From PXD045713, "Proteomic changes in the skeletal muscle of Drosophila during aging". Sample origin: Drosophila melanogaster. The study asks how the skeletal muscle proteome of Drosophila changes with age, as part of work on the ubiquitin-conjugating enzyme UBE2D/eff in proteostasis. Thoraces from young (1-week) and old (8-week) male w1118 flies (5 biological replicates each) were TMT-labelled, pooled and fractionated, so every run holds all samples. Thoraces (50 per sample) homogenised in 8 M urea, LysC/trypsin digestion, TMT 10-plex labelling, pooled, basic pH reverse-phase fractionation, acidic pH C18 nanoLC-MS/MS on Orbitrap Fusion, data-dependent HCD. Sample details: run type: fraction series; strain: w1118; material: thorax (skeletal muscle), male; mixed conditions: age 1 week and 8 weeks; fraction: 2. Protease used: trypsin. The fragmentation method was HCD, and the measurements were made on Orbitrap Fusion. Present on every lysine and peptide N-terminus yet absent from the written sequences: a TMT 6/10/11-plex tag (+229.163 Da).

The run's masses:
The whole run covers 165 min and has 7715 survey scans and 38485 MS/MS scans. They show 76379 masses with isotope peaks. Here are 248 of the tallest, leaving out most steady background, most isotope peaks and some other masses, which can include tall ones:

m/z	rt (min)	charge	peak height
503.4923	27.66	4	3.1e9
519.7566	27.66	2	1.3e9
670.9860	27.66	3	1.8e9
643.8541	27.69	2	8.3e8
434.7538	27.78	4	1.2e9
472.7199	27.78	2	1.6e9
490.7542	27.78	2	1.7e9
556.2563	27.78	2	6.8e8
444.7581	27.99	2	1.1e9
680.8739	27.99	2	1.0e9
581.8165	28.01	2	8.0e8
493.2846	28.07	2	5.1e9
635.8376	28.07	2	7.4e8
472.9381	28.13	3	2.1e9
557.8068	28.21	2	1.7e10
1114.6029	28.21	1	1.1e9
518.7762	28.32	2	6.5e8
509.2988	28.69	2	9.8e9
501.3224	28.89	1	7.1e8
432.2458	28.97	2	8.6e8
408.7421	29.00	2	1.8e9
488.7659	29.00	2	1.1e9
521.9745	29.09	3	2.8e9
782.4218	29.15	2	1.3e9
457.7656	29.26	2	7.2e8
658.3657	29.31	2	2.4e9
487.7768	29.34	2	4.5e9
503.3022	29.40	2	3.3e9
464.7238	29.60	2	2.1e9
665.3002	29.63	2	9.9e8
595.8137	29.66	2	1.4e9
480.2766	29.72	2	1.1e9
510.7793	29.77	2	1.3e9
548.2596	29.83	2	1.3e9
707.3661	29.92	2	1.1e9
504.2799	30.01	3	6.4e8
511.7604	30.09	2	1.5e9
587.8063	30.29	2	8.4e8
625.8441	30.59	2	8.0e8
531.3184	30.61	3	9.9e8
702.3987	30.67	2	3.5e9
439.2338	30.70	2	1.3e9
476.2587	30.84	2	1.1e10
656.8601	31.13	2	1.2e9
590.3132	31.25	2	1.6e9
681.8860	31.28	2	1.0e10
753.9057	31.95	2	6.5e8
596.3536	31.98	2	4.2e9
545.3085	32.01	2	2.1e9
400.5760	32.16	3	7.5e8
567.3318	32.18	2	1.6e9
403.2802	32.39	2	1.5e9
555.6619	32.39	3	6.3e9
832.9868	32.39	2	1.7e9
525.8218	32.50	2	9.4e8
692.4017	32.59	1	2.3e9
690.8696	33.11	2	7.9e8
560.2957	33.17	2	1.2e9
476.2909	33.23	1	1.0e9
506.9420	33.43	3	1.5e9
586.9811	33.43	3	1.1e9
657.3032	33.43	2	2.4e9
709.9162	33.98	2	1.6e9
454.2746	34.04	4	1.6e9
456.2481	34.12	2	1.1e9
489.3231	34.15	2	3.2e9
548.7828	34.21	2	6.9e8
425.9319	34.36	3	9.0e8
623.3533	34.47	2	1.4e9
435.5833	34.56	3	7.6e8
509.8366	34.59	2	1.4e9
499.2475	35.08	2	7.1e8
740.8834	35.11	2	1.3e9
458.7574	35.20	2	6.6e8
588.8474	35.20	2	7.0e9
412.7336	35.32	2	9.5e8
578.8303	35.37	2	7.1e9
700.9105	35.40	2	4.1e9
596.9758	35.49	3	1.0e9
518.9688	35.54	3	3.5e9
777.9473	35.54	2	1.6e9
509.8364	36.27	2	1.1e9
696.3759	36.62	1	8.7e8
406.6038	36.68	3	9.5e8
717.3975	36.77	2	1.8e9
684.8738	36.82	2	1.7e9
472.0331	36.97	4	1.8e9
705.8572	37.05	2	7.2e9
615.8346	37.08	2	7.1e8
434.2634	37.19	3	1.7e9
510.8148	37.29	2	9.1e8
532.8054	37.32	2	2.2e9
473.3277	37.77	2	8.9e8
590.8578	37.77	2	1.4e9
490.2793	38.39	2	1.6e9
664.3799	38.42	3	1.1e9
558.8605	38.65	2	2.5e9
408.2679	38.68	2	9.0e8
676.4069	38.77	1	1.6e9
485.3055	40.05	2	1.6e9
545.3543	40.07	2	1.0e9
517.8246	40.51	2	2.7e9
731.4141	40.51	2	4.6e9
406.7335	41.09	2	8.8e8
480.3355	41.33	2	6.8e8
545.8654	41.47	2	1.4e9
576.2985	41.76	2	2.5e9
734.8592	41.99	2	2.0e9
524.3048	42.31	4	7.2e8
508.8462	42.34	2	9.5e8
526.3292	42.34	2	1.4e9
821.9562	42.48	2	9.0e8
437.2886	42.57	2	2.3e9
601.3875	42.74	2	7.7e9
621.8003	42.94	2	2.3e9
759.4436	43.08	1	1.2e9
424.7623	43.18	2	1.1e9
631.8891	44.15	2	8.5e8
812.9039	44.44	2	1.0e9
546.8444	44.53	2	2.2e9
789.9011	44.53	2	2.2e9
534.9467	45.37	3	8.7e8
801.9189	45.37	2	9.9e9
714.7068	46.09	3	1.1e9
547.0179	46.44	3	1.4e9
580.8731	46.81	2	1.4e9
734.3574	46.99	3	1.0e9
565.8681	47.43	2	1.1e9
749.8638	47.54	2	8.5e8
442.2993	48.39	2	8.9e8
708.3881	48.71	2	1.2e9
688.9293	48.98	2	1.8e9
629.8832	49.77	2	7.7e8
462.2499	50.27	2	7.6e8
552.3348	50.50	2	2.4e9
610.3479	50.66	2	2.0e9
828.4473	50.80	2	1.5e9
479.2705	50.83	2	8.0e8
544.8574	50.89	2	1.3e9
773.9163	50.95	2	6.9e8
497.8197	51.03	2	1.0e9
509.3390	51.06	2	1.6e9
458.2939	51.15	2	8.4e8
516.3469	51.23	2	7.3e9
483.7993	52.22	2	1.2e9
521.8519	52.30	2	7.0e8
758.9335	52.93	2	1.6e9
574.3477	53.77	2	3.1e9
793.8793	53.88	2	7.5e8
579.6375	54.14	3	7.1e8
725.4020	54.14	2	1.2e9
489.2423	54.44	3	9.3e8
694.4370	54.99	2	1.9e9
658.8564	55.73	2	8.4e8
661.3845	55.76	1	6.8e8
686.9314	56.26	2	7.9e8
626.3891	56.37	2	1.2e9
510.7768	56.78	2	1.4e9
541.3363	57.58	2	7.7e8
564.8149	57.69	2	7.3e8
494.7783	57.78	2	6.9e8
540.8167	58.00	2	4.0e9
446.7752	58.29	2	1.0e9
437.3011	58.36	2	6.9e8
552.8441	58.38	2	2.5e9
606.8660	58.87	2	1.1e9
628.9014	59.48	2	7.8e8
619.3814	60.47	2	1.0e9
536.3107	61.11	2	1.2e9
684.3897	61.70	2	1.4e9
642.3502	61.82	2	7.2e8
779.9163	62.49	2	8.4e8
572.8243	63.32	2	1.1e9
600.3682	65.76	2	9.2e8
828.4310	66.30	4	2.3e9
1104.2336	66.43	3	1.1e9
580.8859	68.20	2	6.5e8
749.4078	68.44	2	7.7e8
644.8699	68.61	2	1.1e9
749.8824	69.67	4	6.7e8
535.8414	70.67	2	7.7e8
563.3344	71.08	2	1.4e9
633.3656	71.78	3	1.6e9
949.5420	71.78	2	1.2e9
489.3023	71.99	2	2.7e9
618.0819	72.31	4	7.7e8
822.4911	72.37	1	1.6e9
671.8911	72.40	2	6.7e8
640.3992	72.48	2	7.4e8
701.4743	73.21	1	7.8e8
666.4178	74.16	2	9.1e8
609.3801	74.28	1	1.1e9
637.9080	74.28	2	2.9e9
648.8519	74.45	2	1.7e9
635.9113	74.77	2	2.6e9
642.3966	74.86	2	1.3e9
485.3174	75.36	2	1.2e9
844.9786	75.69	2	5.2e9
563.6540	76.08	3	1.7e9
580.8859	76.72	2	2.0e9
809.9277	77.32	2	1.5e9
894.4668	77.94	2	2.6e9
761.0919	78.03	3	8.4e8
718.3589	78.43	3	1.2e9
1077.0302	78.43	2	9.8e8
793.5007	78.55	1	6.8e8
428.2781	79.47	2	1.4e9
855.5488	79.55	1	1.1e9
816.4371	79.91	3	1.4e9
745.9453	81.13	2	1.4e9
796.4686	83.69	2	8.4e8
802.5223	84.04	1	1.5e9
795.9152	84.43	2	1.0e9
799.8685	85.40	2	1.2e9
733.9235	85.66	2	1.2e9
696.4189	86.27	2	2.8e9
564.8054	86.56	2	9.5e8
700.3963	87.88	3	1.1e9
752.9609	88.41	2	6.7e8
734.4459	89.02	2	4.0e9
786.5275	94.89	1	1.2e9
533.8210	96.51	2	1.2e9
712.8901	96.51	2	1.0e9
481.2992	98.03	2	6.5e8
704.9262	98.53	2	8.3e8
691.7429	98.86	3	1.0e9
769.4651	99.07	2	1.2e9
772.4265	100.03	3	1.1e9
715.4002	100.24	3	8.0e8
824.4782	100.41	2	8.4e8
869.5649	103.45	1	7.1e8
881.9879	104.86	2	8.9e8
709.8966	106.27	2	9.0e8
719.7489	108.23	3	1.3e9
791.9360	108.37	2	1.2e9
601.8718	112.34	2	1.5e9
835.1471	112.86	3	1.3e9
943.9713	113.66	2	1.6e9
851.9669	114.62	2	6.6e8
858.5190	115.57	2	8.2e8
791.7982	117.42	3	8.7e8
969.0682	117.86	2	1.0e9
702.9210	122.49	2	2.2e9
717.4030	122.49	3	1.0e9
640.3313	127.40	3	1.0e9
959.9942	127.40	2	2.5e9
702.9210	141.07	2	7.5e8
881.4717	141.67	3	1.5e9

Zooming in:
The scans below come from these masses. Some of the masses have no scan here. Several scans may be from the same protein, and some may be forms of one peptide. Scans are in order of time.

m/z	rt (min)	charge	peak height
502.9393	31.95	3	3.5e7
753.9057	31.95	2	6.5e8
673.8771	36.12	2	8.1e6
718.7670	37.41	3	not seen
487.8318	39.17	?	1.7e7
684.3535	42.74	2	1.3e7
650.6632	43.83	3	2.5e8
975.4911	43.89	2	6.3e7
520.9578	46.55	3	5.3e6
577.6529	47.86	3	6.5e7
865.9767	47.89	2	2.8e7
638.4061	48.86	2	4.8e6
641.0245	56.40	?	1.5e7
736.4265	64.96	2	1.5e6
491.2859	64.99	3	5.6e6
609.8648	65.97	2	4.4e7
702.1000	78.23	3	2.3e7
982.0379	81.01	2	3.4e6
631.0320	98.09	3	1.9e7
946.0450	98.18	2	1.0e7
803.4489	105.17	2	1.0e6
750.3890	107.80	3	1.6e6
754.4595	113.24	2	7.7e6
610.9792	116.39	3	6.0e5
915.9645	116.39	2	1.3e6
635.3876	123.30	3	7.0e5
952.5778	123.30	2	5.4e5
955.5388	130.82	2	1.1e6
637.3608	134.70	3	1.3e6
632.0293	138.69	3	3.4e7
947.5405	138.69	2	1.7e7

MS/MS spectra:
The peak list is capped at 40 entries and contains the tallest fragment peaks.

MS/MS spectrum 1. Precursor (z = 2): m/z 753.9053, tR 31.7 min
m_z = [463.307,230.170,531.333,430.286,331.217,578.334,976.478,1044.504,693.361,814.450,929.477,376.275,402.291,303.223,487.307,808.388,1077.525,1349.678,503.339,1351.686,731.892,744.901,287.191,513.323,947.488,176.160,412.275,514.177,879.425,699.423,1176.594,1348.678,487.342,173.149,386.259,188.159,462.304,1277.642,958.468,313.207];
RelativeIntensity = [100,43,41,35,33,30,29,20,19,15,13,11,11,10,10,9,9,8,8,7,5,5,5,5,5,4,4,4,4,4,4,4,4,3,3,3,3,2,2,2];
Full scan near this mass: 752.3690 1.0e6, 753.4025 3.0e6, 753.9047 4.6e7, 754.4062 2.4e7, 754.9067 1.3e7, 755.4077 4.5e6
Proposed sequence: TVTPADDDSK
Conf.: high
Could also be: none
Protein: Papilin (Ppn, Q868Z9)
Peak identities:
intact tag	230.17
a1	303.22
b1	331.22
y1	376.28
a2	402.29
b2-H2O	412.28
b2	430.29
y2	463.31
a3	503.34
b3-H2O	513.32
int. PADDD	514.18
b3	531.33
y3	578.33
y4	693.36
b5	699.42
precursor-H2O++	744.90
y5	808.39
b6	814.45
y6	879.43
b7	929.48
y7-H2O	958.47
y7	976.48
b8	1044.50
y8	1077.53
y9	1176.59

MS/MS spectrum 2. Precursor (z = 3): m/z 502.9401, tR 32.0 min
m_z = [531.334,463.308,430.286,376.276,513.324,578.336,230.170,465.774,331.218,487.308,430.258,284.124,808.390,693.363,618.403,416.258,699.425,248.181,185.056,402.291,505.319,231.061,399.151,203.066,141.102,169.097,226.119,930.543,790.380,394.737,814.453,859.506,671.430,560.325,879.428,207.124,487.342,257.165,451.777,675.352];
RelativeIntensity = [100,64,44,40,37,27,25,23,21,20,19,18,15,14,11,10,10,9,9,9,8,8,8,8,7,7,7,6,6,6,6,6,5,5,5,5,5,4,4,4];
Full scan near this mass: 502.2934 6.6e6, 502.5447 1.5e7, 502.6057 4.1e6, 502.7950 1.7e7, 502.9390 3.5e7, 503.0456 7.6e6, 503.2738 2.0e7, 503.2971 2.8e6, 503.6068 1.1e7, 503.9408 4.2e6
The same neutral mass as scan 1, in a different charge state and at about the same time. Shared peaks include that scan's b5, b6, y1, y2, y3, y4, y5 and y6.
Proposed sequence: TVTPADDDSK
Conf.: high
Could also be: none
Protein: Papilin (Ppn, Q868Z9)
Peak identities:
int. PA-CO	141.10
int. PA	169.10
int. DS-H2O	185.06
int. DS	203.07
intact tag	230.17
int. DD	231.06
int. PAD	284.12
b1	331.22
y1	376.28
int. PADD	399.15
a2	402.29
b2	430.29
y2	463.31
b3-H2O	513.32
b3	531.33
y3-H2O	560.33
y3	578.34
a5	671.43
y4-H2O	675.35
y4	693.36
b5	699.43
y5-H2O	790.38
y5	808.39
b6	814.45
y6	879.43

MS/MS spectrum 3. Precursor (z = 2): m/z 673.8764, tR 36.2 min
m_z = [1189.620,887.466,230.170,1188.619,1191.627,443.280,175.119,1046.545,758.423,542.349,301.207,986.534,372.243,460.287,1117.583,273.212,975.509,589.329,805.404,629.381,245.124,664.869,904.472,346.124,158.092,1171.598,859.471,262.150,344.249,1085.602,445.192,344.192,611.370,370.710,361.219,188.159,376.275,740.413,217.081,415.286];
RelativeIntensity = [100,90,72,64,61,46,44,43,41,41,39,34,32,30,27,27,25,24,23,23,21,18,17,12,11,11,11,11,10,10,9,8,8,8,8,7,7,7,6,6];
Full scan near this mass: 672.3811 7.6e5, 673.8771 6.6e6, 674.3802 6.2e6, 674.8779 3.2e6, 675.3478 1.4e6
Proposed sequence: AAAVSEEVVSR
Conf.: high
Could also be: none
Protein: SD03870p (Dmel\CG10376, Q9VJ61)
Peak identities:
y1-NH3	158.09
y1	175.12
int. SE	217.08
intact tag	230.17
y2-NH3	245.12
y2	262.15
a1	273.21
b1	301.21
y3-NH3	344.19
a2	344.25
int. SEE	346.12
y3	361.22
b2	372.24
a3	415.29
b3	443.28
int. VSEE	445.19
y4	460.29
b4	542.35
y5	589.33
b5-H2O	611.37
b5	629.38
precursor-H2O++	664.87
b6-H2O	740.41
b6	758.42
y7	805.40
a7	859.47
b7	887.47
y8	904.47
y9	975.51
b8	986.53
y10	1046.55
b9	1085.60

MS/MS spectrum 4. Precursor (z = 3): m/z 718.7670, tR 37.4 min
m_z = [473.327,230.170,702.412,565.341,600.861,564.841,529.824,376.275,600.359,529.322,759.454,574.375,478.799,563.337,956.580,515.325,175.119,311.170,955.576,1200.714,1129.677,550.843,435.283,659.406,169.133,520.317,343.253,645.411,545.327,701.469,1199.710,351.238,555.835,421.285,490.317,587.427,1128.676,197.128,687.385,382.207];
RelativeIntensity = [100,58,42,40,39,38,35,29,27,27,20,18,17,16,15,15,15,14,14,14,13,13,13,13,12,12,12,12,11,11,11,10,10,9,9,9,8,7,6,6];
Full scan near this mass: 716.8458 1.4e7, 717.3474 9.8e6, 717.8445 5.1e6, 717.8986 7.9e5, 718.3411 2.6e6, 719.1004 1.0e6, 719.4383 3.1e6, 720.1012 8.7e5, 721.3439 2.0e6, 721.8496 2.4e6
Proposed sequence: KNPASTAAPVNATPK
Conf.: high
Could also be: none
Protein: Receptor mediated endocytosis 8, isoform A (Rme-8, A1Z7S0)
Peak identities:
int. PV-CO	169.13
int. PV	197.13
intact tag	230.17
int. PVN	311.17
b2++	351.24
y1	376.28
int. APVN	382.21
b4++	435.28
y2	473.33
b5++	478.80
b6-H2O++	520.32
b6++	529.32
b6++ isotope	529.82
b7-H2O++	555.84
b7++	564.84
b7++ isotope	565.34
y3	574.38
b1	587.43
b8++	600.36
b8++ isotope	600.86
y4	645.41
b2	701.47
y5	759.45
y7	955.58
y7 isotope	956.58
b7	1128.68
b8	1199.71
b8 isotope	1200.71

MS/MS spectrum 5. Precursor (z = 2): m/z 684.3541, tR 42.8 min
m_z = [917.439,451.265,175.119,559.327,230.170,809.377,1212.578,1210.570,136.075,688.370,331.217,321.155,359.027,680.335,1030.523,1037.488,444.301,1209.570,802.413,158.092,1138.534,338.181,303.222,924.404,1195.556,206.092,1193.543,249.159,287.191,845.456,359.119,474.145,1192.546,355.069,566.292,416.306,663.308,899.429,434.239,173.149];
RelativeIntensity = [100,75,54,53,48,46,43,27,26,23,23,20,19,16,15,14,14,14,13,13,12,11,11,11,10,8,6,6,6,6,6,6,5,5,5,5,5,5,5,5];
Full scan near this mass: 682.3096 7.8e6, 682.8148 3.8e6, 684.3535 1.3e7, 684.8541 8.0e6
Proposed sequence: TLDENDLYR
Conf.: high
Could also be: none
Protein: Multidrug resistance protein 5, isoform E (Mrp5, A0A0B4KGI0)
Peak identities:
imm. Y	136.08
y1-NH3	158.09
y1	175.12
intact tag	230.17
a1	303.22
y2-NH3	321.16
b1	331.22
y2	338.18
int. DEN	359.12
a2	416.31
y3-NH3	434.24
b2	444.30
y3	451.27
int. DEND	474.15
b3	559.33
y4	566.29
y5-NH3	663.31
y5	680.34
b4	688.37
b5	802.41
y6	809.38
b6-H2O	899.43
b6	917.44
y7	924.40
b7	1030.52
y8	1037.49

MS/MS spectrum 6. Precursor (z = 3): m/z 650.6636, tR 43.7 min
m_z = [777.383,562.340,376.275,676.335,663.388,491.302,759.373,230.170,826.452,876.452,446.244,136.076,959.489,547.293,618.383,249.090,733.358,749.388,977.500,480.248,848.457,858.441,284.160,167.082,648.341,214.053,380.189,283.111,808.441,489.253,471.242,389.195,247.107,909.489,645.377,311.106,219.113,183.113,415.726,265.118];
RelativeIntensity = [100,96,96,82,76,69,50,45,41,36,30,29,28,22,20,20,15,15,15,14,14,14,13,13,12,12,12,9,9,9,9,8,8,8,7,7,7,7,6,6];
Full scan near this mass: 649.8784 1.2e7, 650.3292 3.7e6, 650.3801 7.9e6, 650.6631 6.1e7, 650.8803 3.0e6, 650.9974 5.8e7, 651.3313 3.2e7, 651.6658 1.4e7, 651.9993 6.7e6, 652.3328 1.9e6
Proposed sequence: TDTETVTM(+15.99)YTADK
Conf.: high
Could also be: none
Protein: Uncharacterized protein (BcDNA:RE21592, A0A0B4KI23)
Peak identities:
imm. Y	136.08
intact tag	230.17
int. YT-H2O	247.11
int. TM(+15.99)	249.09
int. YT	265.12
int. M(+15.99)Y-CO	283.11
int. M(+15.99)Y	311.11
y1	376.28
b2	446.24
y2	491.30
b3	547.29
y3	562.34
y4-H2O	645.38
a4	648.34
y4	663.39
b4	676.34
a5	749.39
b5-H2O	759.37
b5	777.38
y5-H2O	808.44
y5	826.45
a6	848.46
b6-H2O	858.44
b6	876.45
y6-CH4SO	909.49
b7-H2O	959.49
b7	977.50

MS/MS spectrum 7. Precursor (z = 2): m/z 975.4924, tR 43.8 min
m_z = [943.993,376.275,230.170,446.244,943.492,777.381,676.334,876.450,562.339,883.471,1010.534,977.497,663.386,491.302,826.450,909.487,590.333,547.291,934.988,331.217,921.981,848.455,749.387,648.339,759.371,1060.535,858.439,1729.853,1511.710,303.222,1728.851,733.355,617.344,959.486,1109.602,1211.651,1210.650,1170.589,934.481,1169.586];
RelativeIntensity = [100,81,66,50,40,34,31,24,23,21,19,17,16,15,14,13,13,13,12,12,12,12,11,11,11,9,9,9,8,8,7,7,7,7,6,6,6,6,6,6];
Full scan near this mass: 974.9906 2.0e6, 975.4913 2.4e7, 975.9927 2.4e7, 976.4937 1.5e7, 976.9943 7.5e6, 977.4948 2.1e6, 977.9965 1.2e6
Same neutral mass as scan 6, at another charge and at about the same time. Recurring here: that scan's b5, b6, b7, y1, y2, y3, y4 and y5.
Proposed sequence: TDTETVTM(+15.99)YTADK
Conf.: high
Could also be: none
Protein: Uncharacterized protein (BcDNA:RE21592, A0A0B4KI23)
Peak identities:
intact tag	230.17
a1	303.22
b1	331.22
y1	376.28
b2	446.24
y2	491.30
b3	547.29
y3	562.34
a4	648.34
y4	663.39
b4	676.33
a5	749.39
b5-H2O	759.37
b5	777.38
y5	826.45
a6	848.46
b6-H2O	858.44
b6	876.45
y6-CH4SO	909.49
precursor-CH4SO++	943.49
b7-H2O	959.49
b7	977.50
y7-CH4SO	1010.53
b8-CH4SO	1060.54
y8-CH4SO	1109.60
y9-CH4SO	1210.65
y9-CH4SO isotope	1211.65

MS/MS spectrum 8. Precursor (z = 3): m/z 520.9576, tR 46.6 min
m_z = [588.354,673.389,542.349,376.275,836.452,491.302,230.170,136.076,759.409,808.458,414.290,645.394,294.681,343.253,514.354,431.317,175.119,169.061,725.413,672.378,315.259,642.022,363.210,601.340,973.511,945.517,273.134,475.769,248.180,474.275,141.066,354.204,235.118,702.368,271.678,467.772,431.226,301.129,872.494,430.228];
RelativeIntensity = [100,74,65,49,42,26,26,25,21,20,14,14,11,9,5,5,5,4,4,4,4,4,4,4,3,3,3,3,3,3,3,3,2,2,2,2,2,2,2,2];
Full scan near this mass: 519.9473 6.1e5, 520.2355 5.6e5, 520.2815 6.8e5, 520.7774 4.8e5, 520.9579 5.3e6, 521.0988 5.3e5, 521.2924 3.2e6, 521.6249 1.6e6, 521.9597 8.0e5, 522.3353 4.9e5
Proposed sequence: LAQMYHPDK
Conf.: high
Could also be: none
Protein: Receptor mediated endocytosis 8, isoform A (Rme-8, A1Z7S0)
Peak identities:
imm. Y	136.08
intact tag	230.17
int. HP	235.12
int. YH-CO	273.13
y3++	294.68
int. YH	301.13
a1	315.26
b1	343.25
y4-H2O++	354.20
y4++	363.21
y1	376.28
b2	414.29
y2-NH3	474.28
y2	491.30
a3	514.35
b3	542.35
y3	588.35
a4	645.39
b4	673.39
y4	725.41
a5	808.46
b5	836.45
a6	945.52
b6	973.51

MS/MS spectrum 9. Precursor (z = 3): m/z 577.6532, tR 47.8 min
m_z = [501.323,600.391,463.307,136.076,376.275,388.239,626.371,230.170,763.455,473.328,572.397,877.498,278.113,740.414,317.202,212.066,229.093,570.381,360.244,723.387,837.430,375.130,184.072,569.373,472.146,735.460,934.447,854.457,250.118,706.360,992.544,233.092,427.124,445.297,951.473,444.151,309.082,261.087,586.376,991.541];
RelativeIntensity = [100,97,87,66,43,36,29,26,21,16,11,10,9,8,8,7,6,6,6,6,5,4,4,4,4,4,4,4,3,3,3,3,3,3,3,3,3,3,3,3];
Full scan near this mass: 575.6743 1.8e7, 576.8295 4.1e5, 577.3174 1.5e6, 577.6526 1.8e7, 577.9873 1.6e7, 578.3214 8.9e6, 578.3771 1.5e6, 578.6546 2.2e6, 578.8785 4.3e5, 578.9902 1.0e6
Proposed sequence: SALVYNNNYSK
Conf.: high
Could also be: none
Protein: LD24721p (Sgt, Q9VJD4)
Peak identities:
imm. Y	136.08
int. NN	229.09
intact tag	230.17
int. YN-CO	250.12
int. YN	278.11
b1	317.20
a2	360.24
y1	376.28
b2	388.24
y2-H2O	445.30
y2	463.31
a3	473.33
b3	501.32
a4	572.40
b4	600.39
y3	626.37
y4-NH3	723.39
a5	735.46
y4	740.41
b5	763.46
y5-NH3	837.43
y5	854.46
b6	877.50
y6-NH3	951.47
b7	991.54
b7 isotope	992.54

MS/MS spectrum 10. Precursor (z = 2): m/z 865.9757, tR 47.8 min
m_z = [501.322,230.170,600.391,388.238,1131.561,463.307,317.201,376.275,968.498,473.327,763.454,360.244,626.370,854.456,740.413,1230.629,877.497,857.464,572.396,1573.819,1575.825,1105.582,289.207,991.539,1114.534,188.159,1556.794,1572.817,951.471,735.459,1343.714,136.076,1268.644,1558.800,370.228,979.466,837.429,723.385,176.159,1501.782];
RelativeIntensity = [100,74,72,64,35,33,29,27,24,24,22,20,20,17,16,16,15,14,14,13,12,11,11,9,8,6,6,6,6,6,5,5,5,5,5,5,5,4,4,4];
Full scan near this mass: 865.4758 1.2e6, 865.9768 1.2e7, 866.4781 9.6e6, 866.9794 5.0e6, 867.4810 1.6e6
The same neutral mass as scan 9, in a different charge state and at about the same time. Recurring here: scan 9's b5, b6, b7, y1, y2, y3, y4 and y5.
Proposed sequence: SALVYNNNYSK
Conf.: high
Could also be: none
Protein: LD24721p (Sgt, Q9VJD4)
Peak identities:
imm. Y	136.08
intact tag	230.17
a1	289.21
b1	317.20
a2	360.24
b2-H2O	370.23
y1	376.28
b2	388.24
y2	463.31
a3	473.33
b3	501.32
a4	572.40
b4	600.39
y3	626.37
y4-NH3	723.39
a5	735.46
y4	740.41
b5	763.45
y5-NH3	837.43
y5	854.46
precursor-NH3++	857.46
b6	877.50
y6-NH3	951.47
y6	968.50
b7	991.54
b8	1105.58
y7-NH3	1114.53
y7	1131.56
y8	1230.63
b9	1268.64
y9	1343.71

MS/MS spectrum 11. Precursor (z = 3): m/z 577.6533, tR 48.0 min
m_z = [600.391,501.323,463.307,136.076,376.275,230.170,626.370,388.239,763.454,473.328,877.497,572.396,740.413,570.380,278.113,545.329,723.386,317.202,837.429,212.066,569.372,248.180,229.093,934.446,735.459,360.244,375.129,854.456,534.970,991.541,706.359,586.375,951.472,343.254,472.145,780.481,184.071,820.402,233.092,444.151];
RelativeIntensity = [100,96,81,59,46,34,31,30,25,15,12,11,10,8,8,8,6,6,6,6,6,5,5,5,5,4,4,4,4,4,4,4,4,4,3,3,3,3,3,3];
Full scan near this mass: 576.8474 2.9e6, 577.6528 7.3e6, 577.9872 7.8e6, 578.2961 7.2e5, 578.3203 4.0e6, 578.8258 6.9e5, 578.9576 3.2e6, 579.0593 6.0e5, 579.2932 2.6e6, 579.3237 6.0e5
The same precursor as scan 9 and at about the same time. The peaks in common include that scan's b5, b6, b7, y1, y2, y3, y4 and y5.
Proposed sequence: SALVYNNNYSK
Conf.: high
Could also be: none
Protein: LD24721p (Sgt, Q9VJD4)
Peak identities:
imm. Y	136.08
int. NN	229.09
intact tag	230.17
int. YN	278.11
b1	317.20
a2	360.24
y1	376.28
b2	388.24
y2	463.31
a3	473.33
b3	501.32
a4	572.40
b4	600.39
y3	626.37
y4-NH3	723.39
a5	735.46
y4	740.41
b5	763.45
y5-NH3	837.43
y5	854.46
b6	877.50
y6-NH3	951.47
b7	991.54

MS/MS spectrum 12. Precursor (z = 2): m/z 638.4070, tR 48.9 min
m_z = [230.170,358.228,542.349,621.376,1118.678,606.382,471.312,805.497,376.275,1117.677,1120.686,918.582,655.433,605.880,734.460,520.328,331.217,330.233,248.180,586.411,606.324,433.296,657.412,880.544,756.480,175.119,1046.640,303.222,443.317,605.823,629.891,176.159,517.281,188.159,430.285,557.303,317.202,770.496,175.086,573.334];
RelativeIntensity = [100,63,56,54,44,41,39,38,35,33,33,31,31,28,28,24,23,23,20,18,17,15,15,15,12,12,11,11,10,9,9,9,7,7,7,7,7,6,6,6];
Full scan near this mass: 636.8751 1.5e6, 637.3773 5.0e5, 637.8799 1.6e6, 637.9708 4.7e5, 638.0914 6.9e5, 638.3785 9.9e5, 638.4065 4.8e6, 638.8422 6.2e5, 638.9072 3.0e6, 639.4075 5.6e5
Proposed sequence: QLAITSGK
Conf.: high
Could also be: none
Protein: Receptor mediated endocytosis 8, isoform A (Rme-8, A1Z7S0)
Peak identities:
intact tag	230.17
a1	330.23
b1	358.23
y1	376.28
y2	433.30
a2	443.32
b2	471.31
y3	520.33
b3	542.35
y4	621.38
precursor-NH3++	629.89
b4	655.43
y5	734.46
b5	756.48
y6	805.50
y7	918.58

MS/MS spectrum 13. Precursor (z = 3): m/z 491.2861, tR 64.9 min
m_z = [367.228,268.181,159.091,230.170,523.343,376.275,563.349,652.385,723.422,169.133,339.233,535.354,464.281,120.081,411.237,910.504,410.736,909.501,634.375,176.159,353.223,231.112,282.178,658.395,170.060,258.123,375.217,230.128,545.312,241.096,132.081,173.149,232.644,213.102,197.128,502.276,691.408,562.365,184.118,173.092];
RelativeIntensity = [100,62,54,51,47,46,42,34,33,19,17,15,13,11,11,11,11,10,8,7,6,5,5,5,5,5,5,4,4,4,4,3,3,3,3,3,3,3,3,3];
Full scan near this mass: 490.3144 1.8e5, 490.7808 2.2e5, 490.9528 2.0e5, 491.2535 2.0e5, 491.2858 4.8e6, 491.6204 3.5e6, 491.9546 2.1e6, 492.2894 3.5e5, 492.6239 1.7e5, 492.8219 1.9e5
Proposed sequence: HPVWAEFK
Conf.: high
Could also be: none
Protein: Receptor mediated endocytosis 8, isoform A (Rme-8, A1Z7S0)
Peak identities:
imm. F	120.08
imm. W	159.09
int. PV-CO	169.13
b1++	184.12
int. PV	197.13
int. WA-CO	230.13
intact tag	230.17
b2++	232.64
int. WA	258.12
b3++	282.18
a1	339.23
b1	367.23
b4++	375.22
y1	376.28
b5++	410.74
b5++ isotope	411.24
b2	464.28
y2	523.34
a3	535.35
b3	563.35
y3-H2O	634.38
y3	652.39
y4	723.42
y5	909.50
y5 isotope	910.50

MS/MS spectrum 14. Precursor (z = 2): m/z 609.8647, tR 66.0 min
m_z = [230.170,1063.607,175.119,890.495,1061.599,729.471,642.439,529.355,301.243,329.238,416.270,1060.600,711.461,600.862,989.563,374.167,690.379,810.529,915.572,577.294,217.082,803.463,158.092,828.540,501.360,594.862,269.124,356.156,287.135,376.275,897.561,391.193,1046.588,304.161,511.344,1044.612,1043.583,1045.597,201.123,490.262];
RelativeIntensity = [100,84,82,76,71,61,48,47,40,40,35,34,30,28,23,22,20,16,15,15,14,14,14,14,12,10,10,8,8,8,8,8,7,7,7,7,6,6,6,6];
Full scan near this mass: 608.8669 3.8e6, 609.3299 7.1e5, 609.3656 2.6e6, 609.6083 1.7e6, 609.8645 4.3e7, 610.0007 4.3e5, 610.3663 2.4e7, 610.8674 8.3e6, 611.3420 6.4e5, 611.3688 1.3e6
Proposed sequence: VSILSVSER
Conf.: high
Could also be: none
Protein: MIP05919p (Dmel\CG4884, Q9VAX9)
Peak identities:
y1-NH3	158.09
y1	175.12
int. SI	201.12
int. SE	217.08
intact tag	230.17
y2-NH3	287.14
a1	301.24
y2	304.16
b1	329.24
y3-NH3	374.17
y3	391.19
b2	416.27
y4	490.26
a3	501.36
b3-H2O	511.34
b3	529.36
y5	577.29
precursor-H2O++	600.86
b4	642.44
y6	690.38
b5-H2O	711.46
b5	729.47
y7	803.46
b6-H2O	810.53
b6	828.54
y8	890.50
b7-H2O	897.56
b7	915.57
b8	1044.61

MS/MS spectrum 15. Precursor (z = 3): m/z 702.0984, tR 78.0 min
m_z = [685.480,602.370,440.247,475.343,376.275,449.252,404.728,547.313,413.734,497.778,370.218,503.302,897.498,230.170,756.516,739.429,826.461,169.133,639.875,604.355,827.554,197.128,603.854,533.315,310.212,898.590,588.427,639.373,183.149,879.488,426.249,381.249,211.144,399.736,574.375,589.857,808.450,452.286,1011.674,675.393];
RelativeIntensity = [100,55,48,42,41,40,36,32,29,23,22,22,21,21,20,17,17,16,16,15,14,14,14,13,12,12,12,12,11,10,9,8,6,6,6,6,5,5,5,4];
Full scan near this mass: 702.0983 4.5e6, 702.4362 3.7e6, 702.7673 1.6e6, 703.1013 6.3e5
Proposed sequence: TTAVHSAPVLAAAPIVK
Conf.: high
Could also be: none
Protein: LP19160p (Dmel\CG13044, Q9VV23)
Peak identities:
int. PV-CO	169.13
int. PI-CO	183.15
int. PV	197.13
int. PI	211.14
intact tag	230.17
int. PVL	310.21
b5++	370.22
y1	376.28
int. APVL	381.25
b6-H2O++	404.73
b6++	413.73
b7-H2O++	440.25
b7++	449.25
int. PVLAA	452.29
y2	475.34
b8++	497.78
b3	503.30
b9++	547.31
a4	574.38
y3	588.43
b4	602.37
b10++	603.85
b10++ isotope	604.36
b11++	639.37
b11++ isotope	639.88
y4	685.48
b5	739.43
y5	756.52
b6-H2O	808.45
b6	826.46
y6	827.55
b7-H2O	879.49
b7	897.50
y7	898.59
y8	1011.67

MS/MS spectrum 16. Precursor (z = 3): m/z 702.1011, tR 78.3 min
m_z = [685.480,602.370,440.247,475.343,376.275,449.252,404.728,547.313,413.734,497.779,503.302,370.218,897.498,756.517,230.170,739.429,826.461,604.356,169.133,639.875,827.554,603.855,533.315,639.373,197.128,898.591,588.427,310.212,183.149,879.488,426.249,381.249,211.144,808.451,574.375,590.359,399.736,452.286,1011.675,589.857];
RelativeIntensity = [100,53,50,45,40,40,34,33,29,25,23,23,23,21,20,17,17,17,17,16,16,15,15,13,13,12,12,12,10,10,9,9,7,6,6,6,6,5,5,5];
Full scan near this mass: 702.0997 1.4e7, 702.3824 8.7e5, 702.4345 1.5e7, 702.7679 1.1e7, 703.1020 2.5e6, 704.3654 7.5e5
The same precursor as scan 15 and at about the same time. Recurring here: scan 15's y1, y2, y3, y4, y5, y6, y7 and y8.
Proposed sequence: TTAVHSAPVLAAAPIVK
Conf.: high
Could also be: none
Protein: LP19160p (Dmel\CG13044, Q9VV23)
Peak identities:
int. PV-CO	169.13
int. PI-CO	183.15
int. PV	197.13
int. PI	211.14
intact tag	230.17
int. PVL	310.21
b5++	370.22
y1	376.28
int. APVL	381.25
b6-H2O++	404.73
b6++	413.73
b7-H2O++	440.25
b7++	449.25
int. PVLAA	452.29
y2	475.34
b8++	497.78
b3	503.30
b9++	547.31
a4	574.38
y3	588.43
b4	602.37
b10++	603.86
b10++ isotope	604.36
b11++	639.37
b11++ isotope	639.88
y4	685.48
b5	739.43
y5	756.52
b6-H2O	808.45
b6	826.46
y6	827.55
b7-H2O	879.49
b7	897.50
y7	898.59
y8	1011.68

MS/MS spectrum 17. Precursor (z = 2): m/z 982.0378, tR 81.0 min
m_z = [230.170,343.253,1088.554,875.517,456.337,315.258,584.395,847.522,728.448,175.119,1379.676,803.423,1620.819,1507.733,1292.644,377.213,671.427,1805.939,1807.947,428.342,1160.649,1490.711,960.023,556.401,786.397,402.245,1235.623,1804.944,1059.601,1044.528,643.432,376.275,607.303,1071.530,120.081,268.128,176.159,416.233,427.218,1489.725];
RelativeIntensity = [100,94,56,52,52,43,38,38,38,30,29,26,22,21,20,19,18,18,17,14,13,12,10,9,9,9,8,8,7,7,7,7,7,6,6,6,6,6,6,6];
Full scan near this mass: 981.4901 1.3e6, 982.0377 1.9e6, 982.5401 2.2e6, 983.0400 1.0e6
Proposed sequence: LIQSGFPSTPVTETTR
Conf.: high
Could also be: none
Protein: Inner nuclear membrane protein Man1 (MAN1, Q7JRE4)
Peak identities:
imm. F	120.08
y1	175.12
intact tag	230.17
a1	315.26
b1	343.25
y3	377.21
int. PVTE	427.22
a2	428.34
b2	456.34
a3	556.40
b3	584.40
y5	607.30
a4	643.43
b4	671.43
b5	728.45
y7-NH3	786.40
y7	803.42
a6	847.52
b6	875.52
b8	1059.60
y10-NH3	1071.53
y10	1088.55
b9	1160.65
y11	1235.62
y12	1292.64
y13	1379.68
y14-H2O	1489.73
y14-NH3	1490.71
y14	1507.73
y15	1620.82

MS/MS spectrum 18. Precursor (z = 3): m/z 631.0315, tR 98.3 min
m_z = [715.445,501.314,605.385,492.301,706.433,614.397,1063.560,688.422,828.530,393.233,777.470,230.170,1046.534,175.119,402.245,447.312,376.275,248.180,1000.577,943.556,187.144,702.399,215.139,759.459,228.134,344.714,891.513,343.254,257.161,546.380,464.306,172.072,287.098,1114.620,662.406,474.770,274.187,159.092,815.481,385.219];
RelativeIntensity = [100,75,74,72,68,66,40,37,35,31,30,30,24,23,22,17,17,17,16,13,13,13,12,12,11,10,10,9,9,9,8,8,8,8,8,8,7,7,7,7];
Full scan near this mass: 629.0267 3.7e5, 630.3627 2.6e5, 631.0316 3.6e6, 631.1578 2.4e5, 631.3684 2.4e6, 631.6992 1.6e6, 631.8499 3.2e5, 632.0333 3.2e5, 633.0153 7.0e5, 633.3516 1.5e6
Proposed sequence: YVLTANGDLTIVQVR
Conf.: high
Could also be: none
Protein: Papilin (Ppn, Q868Z9)
Peak identities:
int. NG	172.07
y1	175.12
int. LT-CO	187.14
int. LT	215.14
int. VQ	228.13
intact tag	230.17
y2-NH3	257.16
y2	274.19
int. NGD	287.10
y3-NH3	385.22
b1	393.23
y3	402.25
a2	464.31
b2	492.30
y4	501.31
b3	605.39
y5	614.40
b4-H2O	688.42
b4	706.43
y6	715.45
b5-H2O	759.46
b5	777.47
y7	828.53
b6	891.51
y8	943.56
y9	1000.58
b8-NH3	1046.53
b8	1063.56
y10	1114.62

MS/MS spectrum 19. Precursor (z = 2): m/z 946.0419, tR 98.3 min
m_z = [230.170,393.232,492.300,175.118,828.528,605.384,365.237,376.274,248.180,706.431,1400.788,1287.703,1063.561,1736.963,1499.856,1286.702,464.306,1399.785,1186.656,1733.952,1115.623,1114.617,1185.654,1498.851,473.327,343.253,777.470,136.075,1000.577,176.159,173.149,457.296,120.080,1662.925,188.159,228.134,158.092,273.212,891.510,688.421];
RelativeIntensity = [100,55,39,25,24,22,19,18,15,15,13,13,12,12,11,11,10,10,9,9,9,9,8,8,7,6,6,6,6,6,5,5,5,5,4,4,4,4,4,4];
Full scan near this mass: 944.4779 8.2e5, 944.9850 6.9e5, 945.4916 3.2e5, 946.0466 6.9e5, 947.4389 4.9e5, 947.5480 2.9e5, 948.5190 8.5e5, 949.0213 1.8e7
The same neutral mass as scan 18, in a different charge state and at about the same time. The peaks in common include that scan's b4, b5, b6, b8, y1, y7, y9 and y10.
Proposed sequence: YVLTANGDLTIVQVR
Conf.: high
Could also be: none
Protein: Papilin (Ppn, Q868Z9)
Peak identities:
imm. Y	136.08
y1-NH3	158.09
y1	175.12
int. VQ	228.13
intact tag	230.17
a1	365.24
b1	393.23
a2	464.31
b2	492.30
b3	605.38
b4-H2O	688.42
b4	706.43
b5	777.47
y7	828.53
b6	891.51
y9	1000.58
b8	1063.56
y10	1114.62
y10 isotope	1115.62
y11	1185.65
y11 isotope	1186.66
y12	1286.70
y12 isotope	1287.70
y13	1399.79
y13 isotope	1400.79
y14	1498.85
y14 isotope	1499.86

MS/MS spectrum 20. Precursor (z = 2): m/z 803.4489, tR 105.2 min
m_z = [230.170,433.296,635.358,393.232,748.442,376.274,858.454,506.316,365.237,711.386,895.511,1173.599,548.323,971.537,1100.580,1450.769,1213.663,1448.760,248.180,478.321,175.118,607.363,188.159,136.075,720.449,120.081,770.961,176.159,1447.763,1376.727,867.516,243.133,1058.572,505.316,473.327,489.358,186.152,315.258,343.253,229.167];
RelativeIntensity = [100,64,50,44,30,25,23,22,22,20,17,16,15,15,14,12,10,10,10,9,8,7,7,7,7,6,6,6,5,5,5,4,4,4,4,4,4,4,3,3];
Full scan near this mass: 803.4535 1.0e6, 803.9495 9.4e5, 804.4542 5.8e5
Proposed sequence: YIELFYDGK
Conf.: high
Could also be: none
Protein: Glorund, isoform D (glo, A0ACD4DAT6)
Peak identities:
imm. F	120.08
imm. Y	136.08
intact tag	230.17
int. IE	243.13
a1	365.24
y1	376.27
b1	393.23
y2	433.30
a2	478.32
b2	506.32
y3	548.32
a3	607.36
b3	635.36
y4	711.39
a4	720.45
b4	748.44
y5	858.45
a5	867.52
b5	895.51
y6	971.54
b6	1058.57
y7	1100.58
b7	1173.60
y8	1213.66

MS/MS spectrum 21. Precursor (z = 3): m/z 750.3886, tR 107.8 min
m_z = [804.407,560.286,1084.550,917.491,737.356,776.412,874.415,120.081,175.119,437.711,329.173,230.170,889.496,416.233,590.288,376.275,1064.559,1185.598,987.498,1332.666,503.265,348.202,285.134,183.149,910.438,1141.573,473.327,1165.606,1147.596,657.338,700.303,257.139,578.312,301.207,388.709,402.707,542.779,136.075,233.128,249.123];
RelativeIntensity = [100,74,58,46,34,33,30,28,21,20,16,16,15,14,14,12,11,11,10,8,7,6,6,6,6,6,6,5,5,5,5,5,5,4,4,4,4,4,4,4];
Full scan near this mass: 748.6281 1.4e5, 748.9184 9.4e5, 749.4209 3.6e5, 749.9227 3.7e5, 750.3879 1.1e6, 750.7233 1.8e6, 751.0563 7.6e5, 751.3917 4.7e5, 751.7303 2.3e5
Proposed sequence: ADSGPFLFTPIHFNSVDR
Conf.: high
Could also be: none
Protein: Protein brunelleschi (brun, Q9VIL0)
Peak identities:
imm. F	120.08
y1	175.12
intact tag	230.17
int. FT	249.12
int. HF-CO	257.14
int. HF	285.13
b1	301.21
int. PIH	348.20
b2	416.23
y7++	437.71
b3	503.27
y9++	542.78
b4	560.29
y5	590.29
b5	657.34
y6	737.36
a6	776.41
b6	804.41
y7	874.42
a7	889.50
b7	917.49
y8	987.50
b8	1064.56
y9	1084.55
b9-H2O	1147.60
b9	1165.61
y10	1185.60
y11	1332.67

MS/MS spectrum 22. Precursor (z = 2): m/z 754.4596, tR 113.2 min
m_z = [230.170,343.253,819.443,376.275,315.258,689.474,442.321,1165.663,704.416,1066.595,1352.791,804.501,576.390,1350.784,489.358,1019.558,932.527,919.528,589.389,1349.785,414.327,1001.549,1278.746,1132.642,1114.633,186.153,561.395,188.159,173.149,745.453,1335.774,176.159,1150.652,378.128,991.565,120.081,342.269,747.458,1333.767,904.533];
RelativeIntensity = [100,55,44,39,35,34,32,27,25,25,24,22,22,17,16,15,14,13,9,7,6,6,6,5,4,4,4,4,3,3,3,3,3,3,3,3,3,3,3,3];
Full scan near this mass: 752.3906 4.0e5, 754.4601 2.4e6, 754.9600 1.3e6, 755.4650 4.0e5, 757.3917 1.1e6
Proposed sequence: IVFDDLSLK
Conf.: high
Could also be: none
Protein: Multidrug resistance protein 5, isoform E (Mrp5, A0A0B4KGI0)
Peak identities:
imm. F	120.08
intact tag	230.17
a1	315.26
b1	343.25
y1	376.28
int. FDD	378.13
a2	414.33
b2	442.32
y2	489.36
a3	561.40
y3	576.39
b3	589.39
y4	689.47
b4	704.42
precursor-H2O++	745.45
y5	804.50
b5	819.44
a6	904.53
y6	919.53
b6	932.53
a7	991.57
b7-H2O	1001.55
b7	1019.56
y7	1066.60
b8-H2O	1114.63
b8	1132.64
y8	1165.66

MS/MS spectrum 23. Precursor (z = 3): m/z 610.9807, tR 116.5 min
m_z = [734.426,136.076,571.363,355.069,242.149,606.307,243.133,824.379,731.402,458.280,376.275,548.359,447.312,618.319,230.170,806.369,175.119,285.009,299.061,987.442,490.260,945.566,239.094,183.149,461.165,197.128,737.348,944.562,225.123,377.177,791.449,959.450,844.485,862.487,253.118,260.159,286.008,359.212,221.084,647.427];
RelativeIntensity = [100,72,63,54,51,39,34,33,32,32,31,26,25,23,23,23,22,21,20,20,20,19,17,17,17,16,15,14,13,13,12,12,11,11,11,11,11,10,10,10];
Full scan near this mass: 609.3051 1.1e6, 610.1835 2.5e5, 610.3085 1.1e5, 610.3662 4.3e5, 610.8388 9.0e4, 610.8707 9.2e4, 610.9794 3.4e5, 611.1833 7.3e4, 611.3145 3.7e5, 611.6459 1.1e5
Proposed sequence: FNDMSYILQLSDR
Conf.: high
Could also be: none
Protein: Receptor mediated endocytosis 8, isoform A (Rme-8, A1Z7S0)
Peak identities:
imm. Y	136.08
y1	175.12
intact tag	230.17
y3	377.18
y4	490.26
b3	606.31
y5	618.32
y6	731.40
b4	737.35
b5-H2O	806.37
b5	824.38
y7	844.49
a6	959.45
b6	987.44

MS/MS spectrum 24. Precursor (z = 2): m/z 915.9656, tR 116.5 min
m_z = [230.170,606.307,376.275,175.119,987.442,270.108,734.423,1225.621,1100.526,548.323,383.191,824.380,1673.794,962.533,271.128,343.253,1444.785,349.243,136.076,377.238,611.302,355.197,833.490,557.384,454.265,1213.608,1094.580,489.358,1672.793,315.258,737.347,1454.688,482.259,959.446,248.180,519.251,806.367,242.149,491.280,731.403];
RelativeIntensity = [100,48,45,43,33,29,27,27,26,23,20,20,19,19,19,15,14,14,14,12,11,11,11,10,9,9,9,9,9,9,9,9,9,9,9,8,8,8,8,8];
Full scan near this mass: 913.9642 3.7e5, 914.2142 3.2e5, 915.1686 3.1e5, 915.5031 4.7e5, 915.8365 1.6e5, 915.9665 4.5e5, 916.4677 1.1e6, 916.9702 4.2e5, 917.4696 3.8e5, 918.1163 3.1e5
Same neutral mass as scan 23, in a different charge state and at about the same time. Recurring here: scan 23's b3, b4, b5, b6, y1 and y6.
Proposed sequence: FNDMSYILQLSDR
Conf.: high
Could also be: none
Protein: Receptor mediated endocytosis 8, isoform A (Rme-8, A1Z7S0)
Peak identities:
imm. Y	136.08
y1	175.12
intact tag	230.17
a1	349.24
b1	377.24
b2	491.28
b3	606.31
y6	731.40
b4	737.35
b5-H2O	806.37
b5	824.38
a6	959.45
b6	987.44
y9	1094.58
b7	1100.53
b8	1213.61
y10	1225.62
y12	1454.69

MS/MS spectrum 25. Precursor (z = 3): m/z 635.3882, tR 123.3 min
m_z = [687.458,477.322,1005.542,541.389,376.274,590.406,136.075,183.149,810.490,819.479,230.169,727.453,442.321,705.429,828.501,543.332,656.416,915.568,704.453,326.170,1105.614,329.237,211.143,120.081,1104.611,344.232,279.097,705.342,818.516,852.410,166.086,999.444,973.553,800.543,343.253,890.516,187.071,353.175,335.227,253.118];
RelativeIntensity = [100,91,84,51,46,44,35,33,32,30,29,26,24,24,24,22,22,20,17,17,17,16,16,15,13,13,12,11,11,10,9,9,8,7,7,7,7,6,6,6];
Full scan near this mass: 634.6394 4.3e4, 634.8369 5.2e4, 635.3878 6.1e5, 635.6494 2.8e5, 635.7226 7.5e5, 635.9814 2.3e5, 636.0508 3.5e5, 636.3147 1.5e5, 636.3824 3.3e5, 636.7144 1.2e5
Proposed sequence: VLVYDADVLPLTK
Conf.: high
Could also be: none
Protein: Dpr-interacting protein delta, isoform D (DIP-delta, A8JNC7)
Peak identities:
imm. Y	136.08
int. LP-CO	183.15
int. DA	187.07
int. LP	211.14
intact tag	230.17
int. YD	279.10
b1	329.24
y4-H2O++	335.23
y4++	344.23
y1	376.27
b2	442.32
y2	477.32
b3	541.39
y3	590.41
y4	687.46
b4	704.45
y5	800.54
b5	819.48
b6	890.52
b7	1005.54
b8	1104.61
b8 isotope	1105.61

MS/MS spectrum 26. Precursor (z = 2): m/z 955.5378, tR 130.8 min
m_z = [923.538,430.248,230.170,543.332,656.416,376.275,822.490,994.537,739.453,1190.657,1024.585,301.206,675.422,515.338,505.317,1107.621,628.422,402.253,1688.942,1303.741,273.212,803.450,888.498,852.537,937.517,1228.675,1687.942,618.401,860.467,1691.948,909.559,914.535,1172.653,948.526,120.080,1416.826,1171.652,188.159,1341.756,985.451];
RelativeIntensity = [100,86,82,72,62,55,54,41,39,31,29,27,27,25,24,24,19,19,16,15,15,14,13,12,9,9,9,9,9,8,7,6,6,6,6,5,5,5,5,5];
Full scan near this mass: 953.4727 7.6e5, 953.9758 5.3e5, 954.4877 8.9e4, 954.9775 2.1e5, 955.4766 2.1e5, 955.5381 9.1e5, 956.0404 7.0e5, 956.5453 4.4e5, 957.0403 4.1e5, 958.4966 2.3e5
Proposed sequence: AELLM(+15.99)LGDFGLEK
Conf.: high
Could also be: none
Protein: Low molecular weight phosphotyrosine protein phosphatase 1 (primo-1, P82890)
Peak identities:
imm. F	120.08
intact tag	230.17
a1	273.21
b1	301.21
y1	376.28
a2	402.25
b2	430.25
y2	505.32
a3	515.34
b3	543.33
y3	618.40
a4	628.42
b4	656.42
y4	675.42
b5-CH4SO	739.45
b5	803.45
y5	822.49
b6-CH4SO	852.54
b7-CH4SO	909.56
precursor-CH4SO++	923.54
y6	937.52
y7	994.54
b8-CH4SO	1024.59
y8	1107.62
b9-CH4SO	1171.65
b9-CH4SO isotope	1172.65
y9-CH4SO	1190.66
b10-CH4SO	1228.68
y10-CH4SO	1303.74
b11-CH4SO	1341.76
y11-CH4SO	1416.83

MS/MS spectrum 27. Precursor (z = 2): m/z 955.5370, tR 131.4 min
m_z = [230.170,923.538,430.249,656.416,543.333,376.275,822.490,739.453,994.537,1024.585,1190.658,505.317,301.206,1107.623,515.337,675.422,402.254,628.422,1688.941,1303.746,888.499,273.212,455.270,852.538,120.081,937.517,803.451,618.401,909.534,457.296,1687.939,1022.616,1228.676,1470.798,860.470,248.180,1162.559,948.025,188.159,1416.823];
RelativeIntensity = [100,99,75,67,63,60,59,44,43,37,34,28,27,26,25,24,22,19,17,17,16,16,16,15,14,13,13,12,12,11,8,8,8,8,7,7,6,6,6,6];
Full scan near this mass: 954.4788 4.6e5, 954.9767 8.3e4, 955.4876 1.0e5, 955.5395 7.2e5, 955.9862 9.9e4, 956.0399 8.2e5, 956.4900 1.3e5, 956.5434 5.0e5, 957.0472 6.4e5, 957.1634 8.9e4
The same precursor as scan 26. Recurring here: scan 26's y1, y2, y3, y4, y5, y6, y7 and y8.
Proposed sequence: AELLM(+15.99)LGDFGLEK
Conf.: high
Could also be: none
Protein: Low molecular weight phosphotyrosine protein phosphatase 1 (primo-1, P82890)
Peak identities:
imm. F	120.08
intact tag	230.17
a1	273.21
b1	301.21
y1	376.28
a2	402.25
b2	430.25
y2	505.32
a3	515.34
b3	543.33
y3	618.40
a4	628.42
b4	656.42
y4	675.42
b5-CH4SO	739.45
b5	803.45
y5	822.49
b6-CH4SO	852.54
precursor-CH4SO++	923.54
y6	937.52
y7	994.54
b8-CH4SO	1024.59
y8	1107.62
y9-CH4SO	1190.66
b10-CH4SO	1228.68
y10-CH4SO	1303.75
y11-CH4SO	1416.82
b12-CH4SO	1470.80

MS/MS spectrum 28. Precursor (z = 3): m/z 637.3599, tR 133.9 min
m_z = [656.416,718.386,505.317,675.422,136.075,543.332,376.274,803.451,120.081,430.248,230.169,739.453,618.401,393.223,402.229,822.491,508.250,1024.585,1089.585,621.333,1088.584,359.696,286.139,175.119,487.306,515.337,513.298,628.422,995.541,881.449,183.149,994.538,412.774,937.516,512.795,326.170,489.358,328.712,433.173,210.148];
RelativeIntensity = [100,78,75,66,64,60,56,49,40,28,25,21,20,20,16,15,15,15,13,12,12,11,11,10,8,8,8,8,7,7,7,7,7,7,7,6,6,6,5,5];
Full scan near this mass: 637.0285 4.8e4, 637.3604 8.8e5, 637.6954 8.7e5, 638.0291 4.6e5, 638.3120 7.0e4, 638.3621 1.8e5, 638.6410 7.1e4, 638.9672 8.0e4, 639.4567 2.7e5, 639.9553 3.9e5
The same neutral mass as scan 27, at another charge, but 3 min later. The peaks in common include that scan's b5, y1, y2, y3, y4, y5, y6 and y7.
Proposed sequence: AELLM(+15.99)LGDFGLEK
Conf.: high
Could also be: none
Protein: Low molecular weight phosphotyrosine protein phosphatase 1 (primo-1, P82890)
Peak identities:
imm. F	120.08
intact tag	230.17
int. LGD	286.14
y1	376.27
b2	430.25
int. M(+15.99)LGD	433.17
y2-H2O	487.31
y2	505.32
a3	515.34
b3	543.33
y3	618.40
a4	628.42
b4	656.42
y4	675.42
b5-CH4SO	739.45
b5	803.45
y5	822.49
y6	937.52
y7	994.54
y7 isotope	995.54
b8-CH4SO	1024.59
b8	1088.58
b8 isotope	1089.59

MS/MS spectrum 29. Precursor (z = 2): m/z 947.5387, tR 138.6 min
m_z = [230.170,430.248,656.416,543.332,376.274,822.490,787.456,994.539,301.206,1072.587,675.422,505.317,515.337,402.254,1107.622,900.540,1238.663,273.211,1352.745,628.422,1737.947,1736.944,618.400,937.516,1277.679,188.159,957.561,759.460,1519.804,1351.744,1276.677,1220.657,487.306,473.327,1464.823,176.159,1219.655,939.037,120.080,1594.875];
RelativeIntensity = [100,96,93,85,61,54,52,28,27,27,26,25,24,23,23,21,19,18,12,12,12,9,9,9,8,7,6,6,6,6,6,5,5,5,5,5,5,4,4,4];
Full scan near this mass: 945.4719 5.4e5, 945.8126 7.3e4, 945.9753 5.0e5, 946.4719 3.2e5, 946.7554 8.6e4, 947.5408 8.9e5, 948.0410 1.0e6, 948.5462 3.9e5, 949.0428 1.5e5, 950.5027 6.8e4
Relative to scan 28, the neutral mass is about 16.00 Da lighter. The peaks in common include that scan's b4, y1, y2, y3, y4, y5, y6 and y7. Shifted by that mass: that scan's b5 to 787.46, b8 to 1072.59.
Proposed sequence: AELLMLGDFGLEK
Conf.: high
Could also be: none
Protein: Low molecular weight phosphotyrosine protein phosphatase 1 (primo-1, P82890)
Peak identities:
imm. F	120.08
intact tag	230.17
a1	273.21
b1	301.21
y1	376.27
a2	402.25
b2	430.25
y2-H2O	487.31
y2	505.32
a3	515.34
b3	543.33
y3	618.40
a4	628.42
b4	656.42
y4	675.42
a5	759.46
b5	787.46
y5	822.49
b6	900.54
y6	937.52
b7	957.56
y7	994.54
b8	1072.59
y8	1107.62
b9	1219.66
y9-H2O	1220.66
y9	1238.66
b10	1276.68
b10 isotope	1277.68
y10	1351.74
y11	1464.82

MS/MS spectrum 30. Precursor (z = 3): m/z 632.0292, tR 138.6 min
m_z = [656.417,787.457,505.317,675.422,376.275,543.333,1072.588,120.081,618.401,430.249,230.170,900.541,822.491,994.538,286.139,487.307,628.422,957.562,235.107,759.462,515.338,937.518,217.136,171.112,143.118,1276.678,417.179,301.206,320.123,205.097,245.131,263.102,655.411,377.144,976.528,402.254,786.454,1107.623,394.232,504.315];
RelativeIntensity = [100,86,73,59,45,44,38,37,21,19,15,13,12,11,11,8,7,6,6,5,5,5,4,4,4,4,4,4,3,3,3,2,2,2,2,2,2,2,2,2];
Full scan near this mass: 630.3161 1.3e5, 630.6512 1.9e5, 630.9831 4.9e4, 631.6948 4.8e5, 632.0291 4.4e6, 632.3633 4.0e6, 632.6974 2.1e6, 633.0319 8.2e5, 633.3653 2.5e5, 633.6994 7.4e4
Same neutral mass as scan 29, at another charge and at about the same time. Shared peaks include scan 29's y1, y2, y3, y4, y5, y6, y7 and y8.
Proposed sequence: AELLMLGDFGLEK
Conf.: high
Could also be: none
Protein: Low molecular weight phosphotyrosine protein phosphatase 1 (primo-1, P82890)
Peak identities:
imm. F	120.08
int. LG-CO	143.12
int. LG	171.11
int. FG	205.10
int. LM-CO	217.14
intact tag	230.17
int. DF-CO	235.11
int. LM	245.13
int. DF	263.10
int. LGD	286.14
b1	301.21
int. GDF	320.12
y1	376.28
int. GDFG	377.14
a2	402.25
int. MLGD	417.18
b2	430.25
y2-H2O	487.31
y2	505.32
a3	515.34
b3	543.33
y3	618.40
a4	628.42
b4	656.42
y4	675.42
a5	759.46
b5	787.46
y5	822.49
b6	900.54
y6	937.52
b7	957.56
y7-H2O	976.53
y7	994.54
b8	1072.59
y8	1107.62
b10	1276.68

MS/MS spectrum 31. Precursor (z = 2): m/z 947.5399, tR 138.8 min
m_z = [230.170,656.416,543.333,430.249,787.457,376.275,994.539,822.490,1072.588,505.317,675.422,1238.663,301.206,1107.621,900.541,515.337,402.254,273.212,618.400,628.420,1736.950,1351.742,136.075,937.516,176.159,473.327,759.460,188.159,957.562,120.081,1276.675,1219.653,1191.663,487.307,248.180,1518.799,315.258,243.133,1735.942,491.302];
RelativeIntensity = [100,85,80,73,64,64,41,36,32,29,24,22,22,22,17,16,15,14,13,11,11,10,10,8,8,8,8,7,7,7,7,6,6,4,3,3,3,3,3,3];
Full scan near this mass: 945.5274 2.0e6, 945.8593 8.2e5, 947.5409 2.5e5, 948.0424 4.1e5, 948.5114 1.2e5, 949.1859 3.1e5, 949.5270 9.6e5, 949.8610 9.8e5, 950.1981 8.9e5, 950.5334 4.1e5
Same neutral mass as scan 30, at another charge and at about the same time. Shared peaks include scan 30's y1, y2, y3, y4, y5, y6, y7 and y8.
Proposed sequence: AELLMLGDFGLEK
Conf.: high
Could also be: none
Protein: Low molecular weight phosphotyrosine protein phosphatase 1 (primo-1, P82890)
Peak identities:
imm. F	120.08
intact tag	230.17
int. EL	243.13
a1	273.21
b1	301.21
y1	376.28
a2	402.25
b2	430.25
y2-H2O	487.31
y2	505.32
a3	515.34
b3	543.33
y3	618.40
a4	628.42
b4	656.42
y4	675.42
a5	759.46
b5	787.46
y5	822.49
b6	900.54
y6	937.52
b7	957.56
y7	994.54
b8	1072.59
y8	1107.62
a9	1191.66
b9	1219.65
y9	1238.66
b10	1276.68
y10	1351.74
b12	1518.80

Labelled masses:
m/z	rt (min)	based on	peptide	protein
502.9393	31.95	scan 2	TVTPADDDSK	Ppn
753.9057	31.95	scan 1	TVTPADDDSK	Ppn
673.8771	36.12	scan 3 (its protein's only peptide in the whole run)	AAAVSEEVVSR	SD03870p (Q9VJ61) (rests on one peptide)
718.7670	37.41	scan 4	KNPASTAAPVNATPK	Rme-8
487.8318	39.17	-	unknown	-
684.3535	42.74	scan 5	TLDENDLYR	Mrp5
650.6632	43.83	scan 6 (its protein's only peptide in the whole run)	TDTETVTM(+15.99)YTADK	Uncharacterized protein (A0A0B4KI23) (rests on one peptide)
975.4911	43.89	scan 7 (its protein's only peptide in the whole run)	TDTETVTM(+15.99)YTADK	Uncharacterized protein (A0A0B4KI23) (rests on one peptide)
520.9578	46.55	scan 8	LAQMYHPDK	Rme-8
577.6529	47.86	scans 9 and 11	SALVYNNNYSK	Sgt
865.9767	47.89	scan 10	SALVYNNNYSK	Sgt
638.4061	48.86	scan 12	QLAITSGK	Rme-8
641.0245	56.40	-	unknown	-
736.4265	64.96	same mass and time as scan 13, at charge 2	HPVWAEFK	Rme-8
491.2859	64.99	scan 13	HPVWAEFK	Rme-8
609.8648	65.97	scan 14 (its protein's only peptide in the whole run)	VSILSVSER	MIP05919p (Q9VAX9) (rests on one peptide)
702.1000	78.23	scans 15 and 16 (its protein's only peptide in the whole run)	TTAVHSAPVLAAAPIVK	LP19160p (Q9VV23) (rests on one peptide)
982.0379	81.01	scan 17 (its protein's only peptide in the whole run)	LIQSGFPSTPVTETTR	MAN1 (rests on one peptide)
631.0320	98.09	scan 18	YVLTANGDLTIVQVR	Ppn
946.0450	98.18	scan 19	YVLTANGDLTIVQVR	Ppn
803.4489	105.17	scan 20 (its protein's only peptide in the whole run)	YIELFYDGK	glo (rests on one peptide)
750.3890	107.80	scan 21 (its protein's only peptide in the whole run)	ADSGPFLFTPIHFNSVDR	brun (rests on one peptide)
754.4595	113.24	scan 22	IVFDDLSLK	Mrp5
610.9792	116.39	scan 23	FNDMSYILQLSDR	Rme-8
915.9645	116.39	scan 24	FNDMSYILQLSDR	Rme-8
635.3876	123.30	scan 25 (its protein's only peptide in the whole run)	VLVYDADVLPLTK	DIP-delta (rests on one peptide)
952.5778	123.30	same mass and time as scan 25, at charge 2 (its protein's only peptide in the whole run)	VLVYDADVLPLTK	DIP-delta (rests on one peptide)
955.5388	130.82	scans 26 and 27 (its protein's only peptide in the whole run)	AELLM(+15.99)LGDFGLEK	primo-1 (rests on one peptide)
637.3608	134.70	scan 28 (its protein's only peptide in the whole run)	AELLM(+15.99)LGDFGLEK	primo-1 (rests on one peptide)
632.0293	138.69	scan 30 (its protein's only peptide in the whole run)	AELLMLGDFGLEK	primo-1 (rests on one peptide)
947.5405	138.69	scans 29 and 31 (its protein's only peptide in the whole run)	AELLMLGDFGLEK	primo-1 (rests on one peptide)

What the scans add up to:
- Scans 1, 2, 18 and 19: 2 peptides of Papilin (Ppn, Q868Z9). These scans cover residues 610-619 and 2569-2583 of its 2898 residues.
- Scans 4, 8, 12, 13, 23 and 24: 5 peptides of Receptor mediated endocytosis 8, isoform A (Rme-8, A1Z7S0). These scans cover residues 889-901, 1329-1337, 1640-1647, 1825-1839 and 2345-2352 of its 2408 residues.
- Scans 5 and 22: 2 peptides of Multidrug resistance protein 5, isoform E (Mrp5, A0A0B4KGI0). These scans cover residues 39-47 and 1076-1084 of its 1408 residues.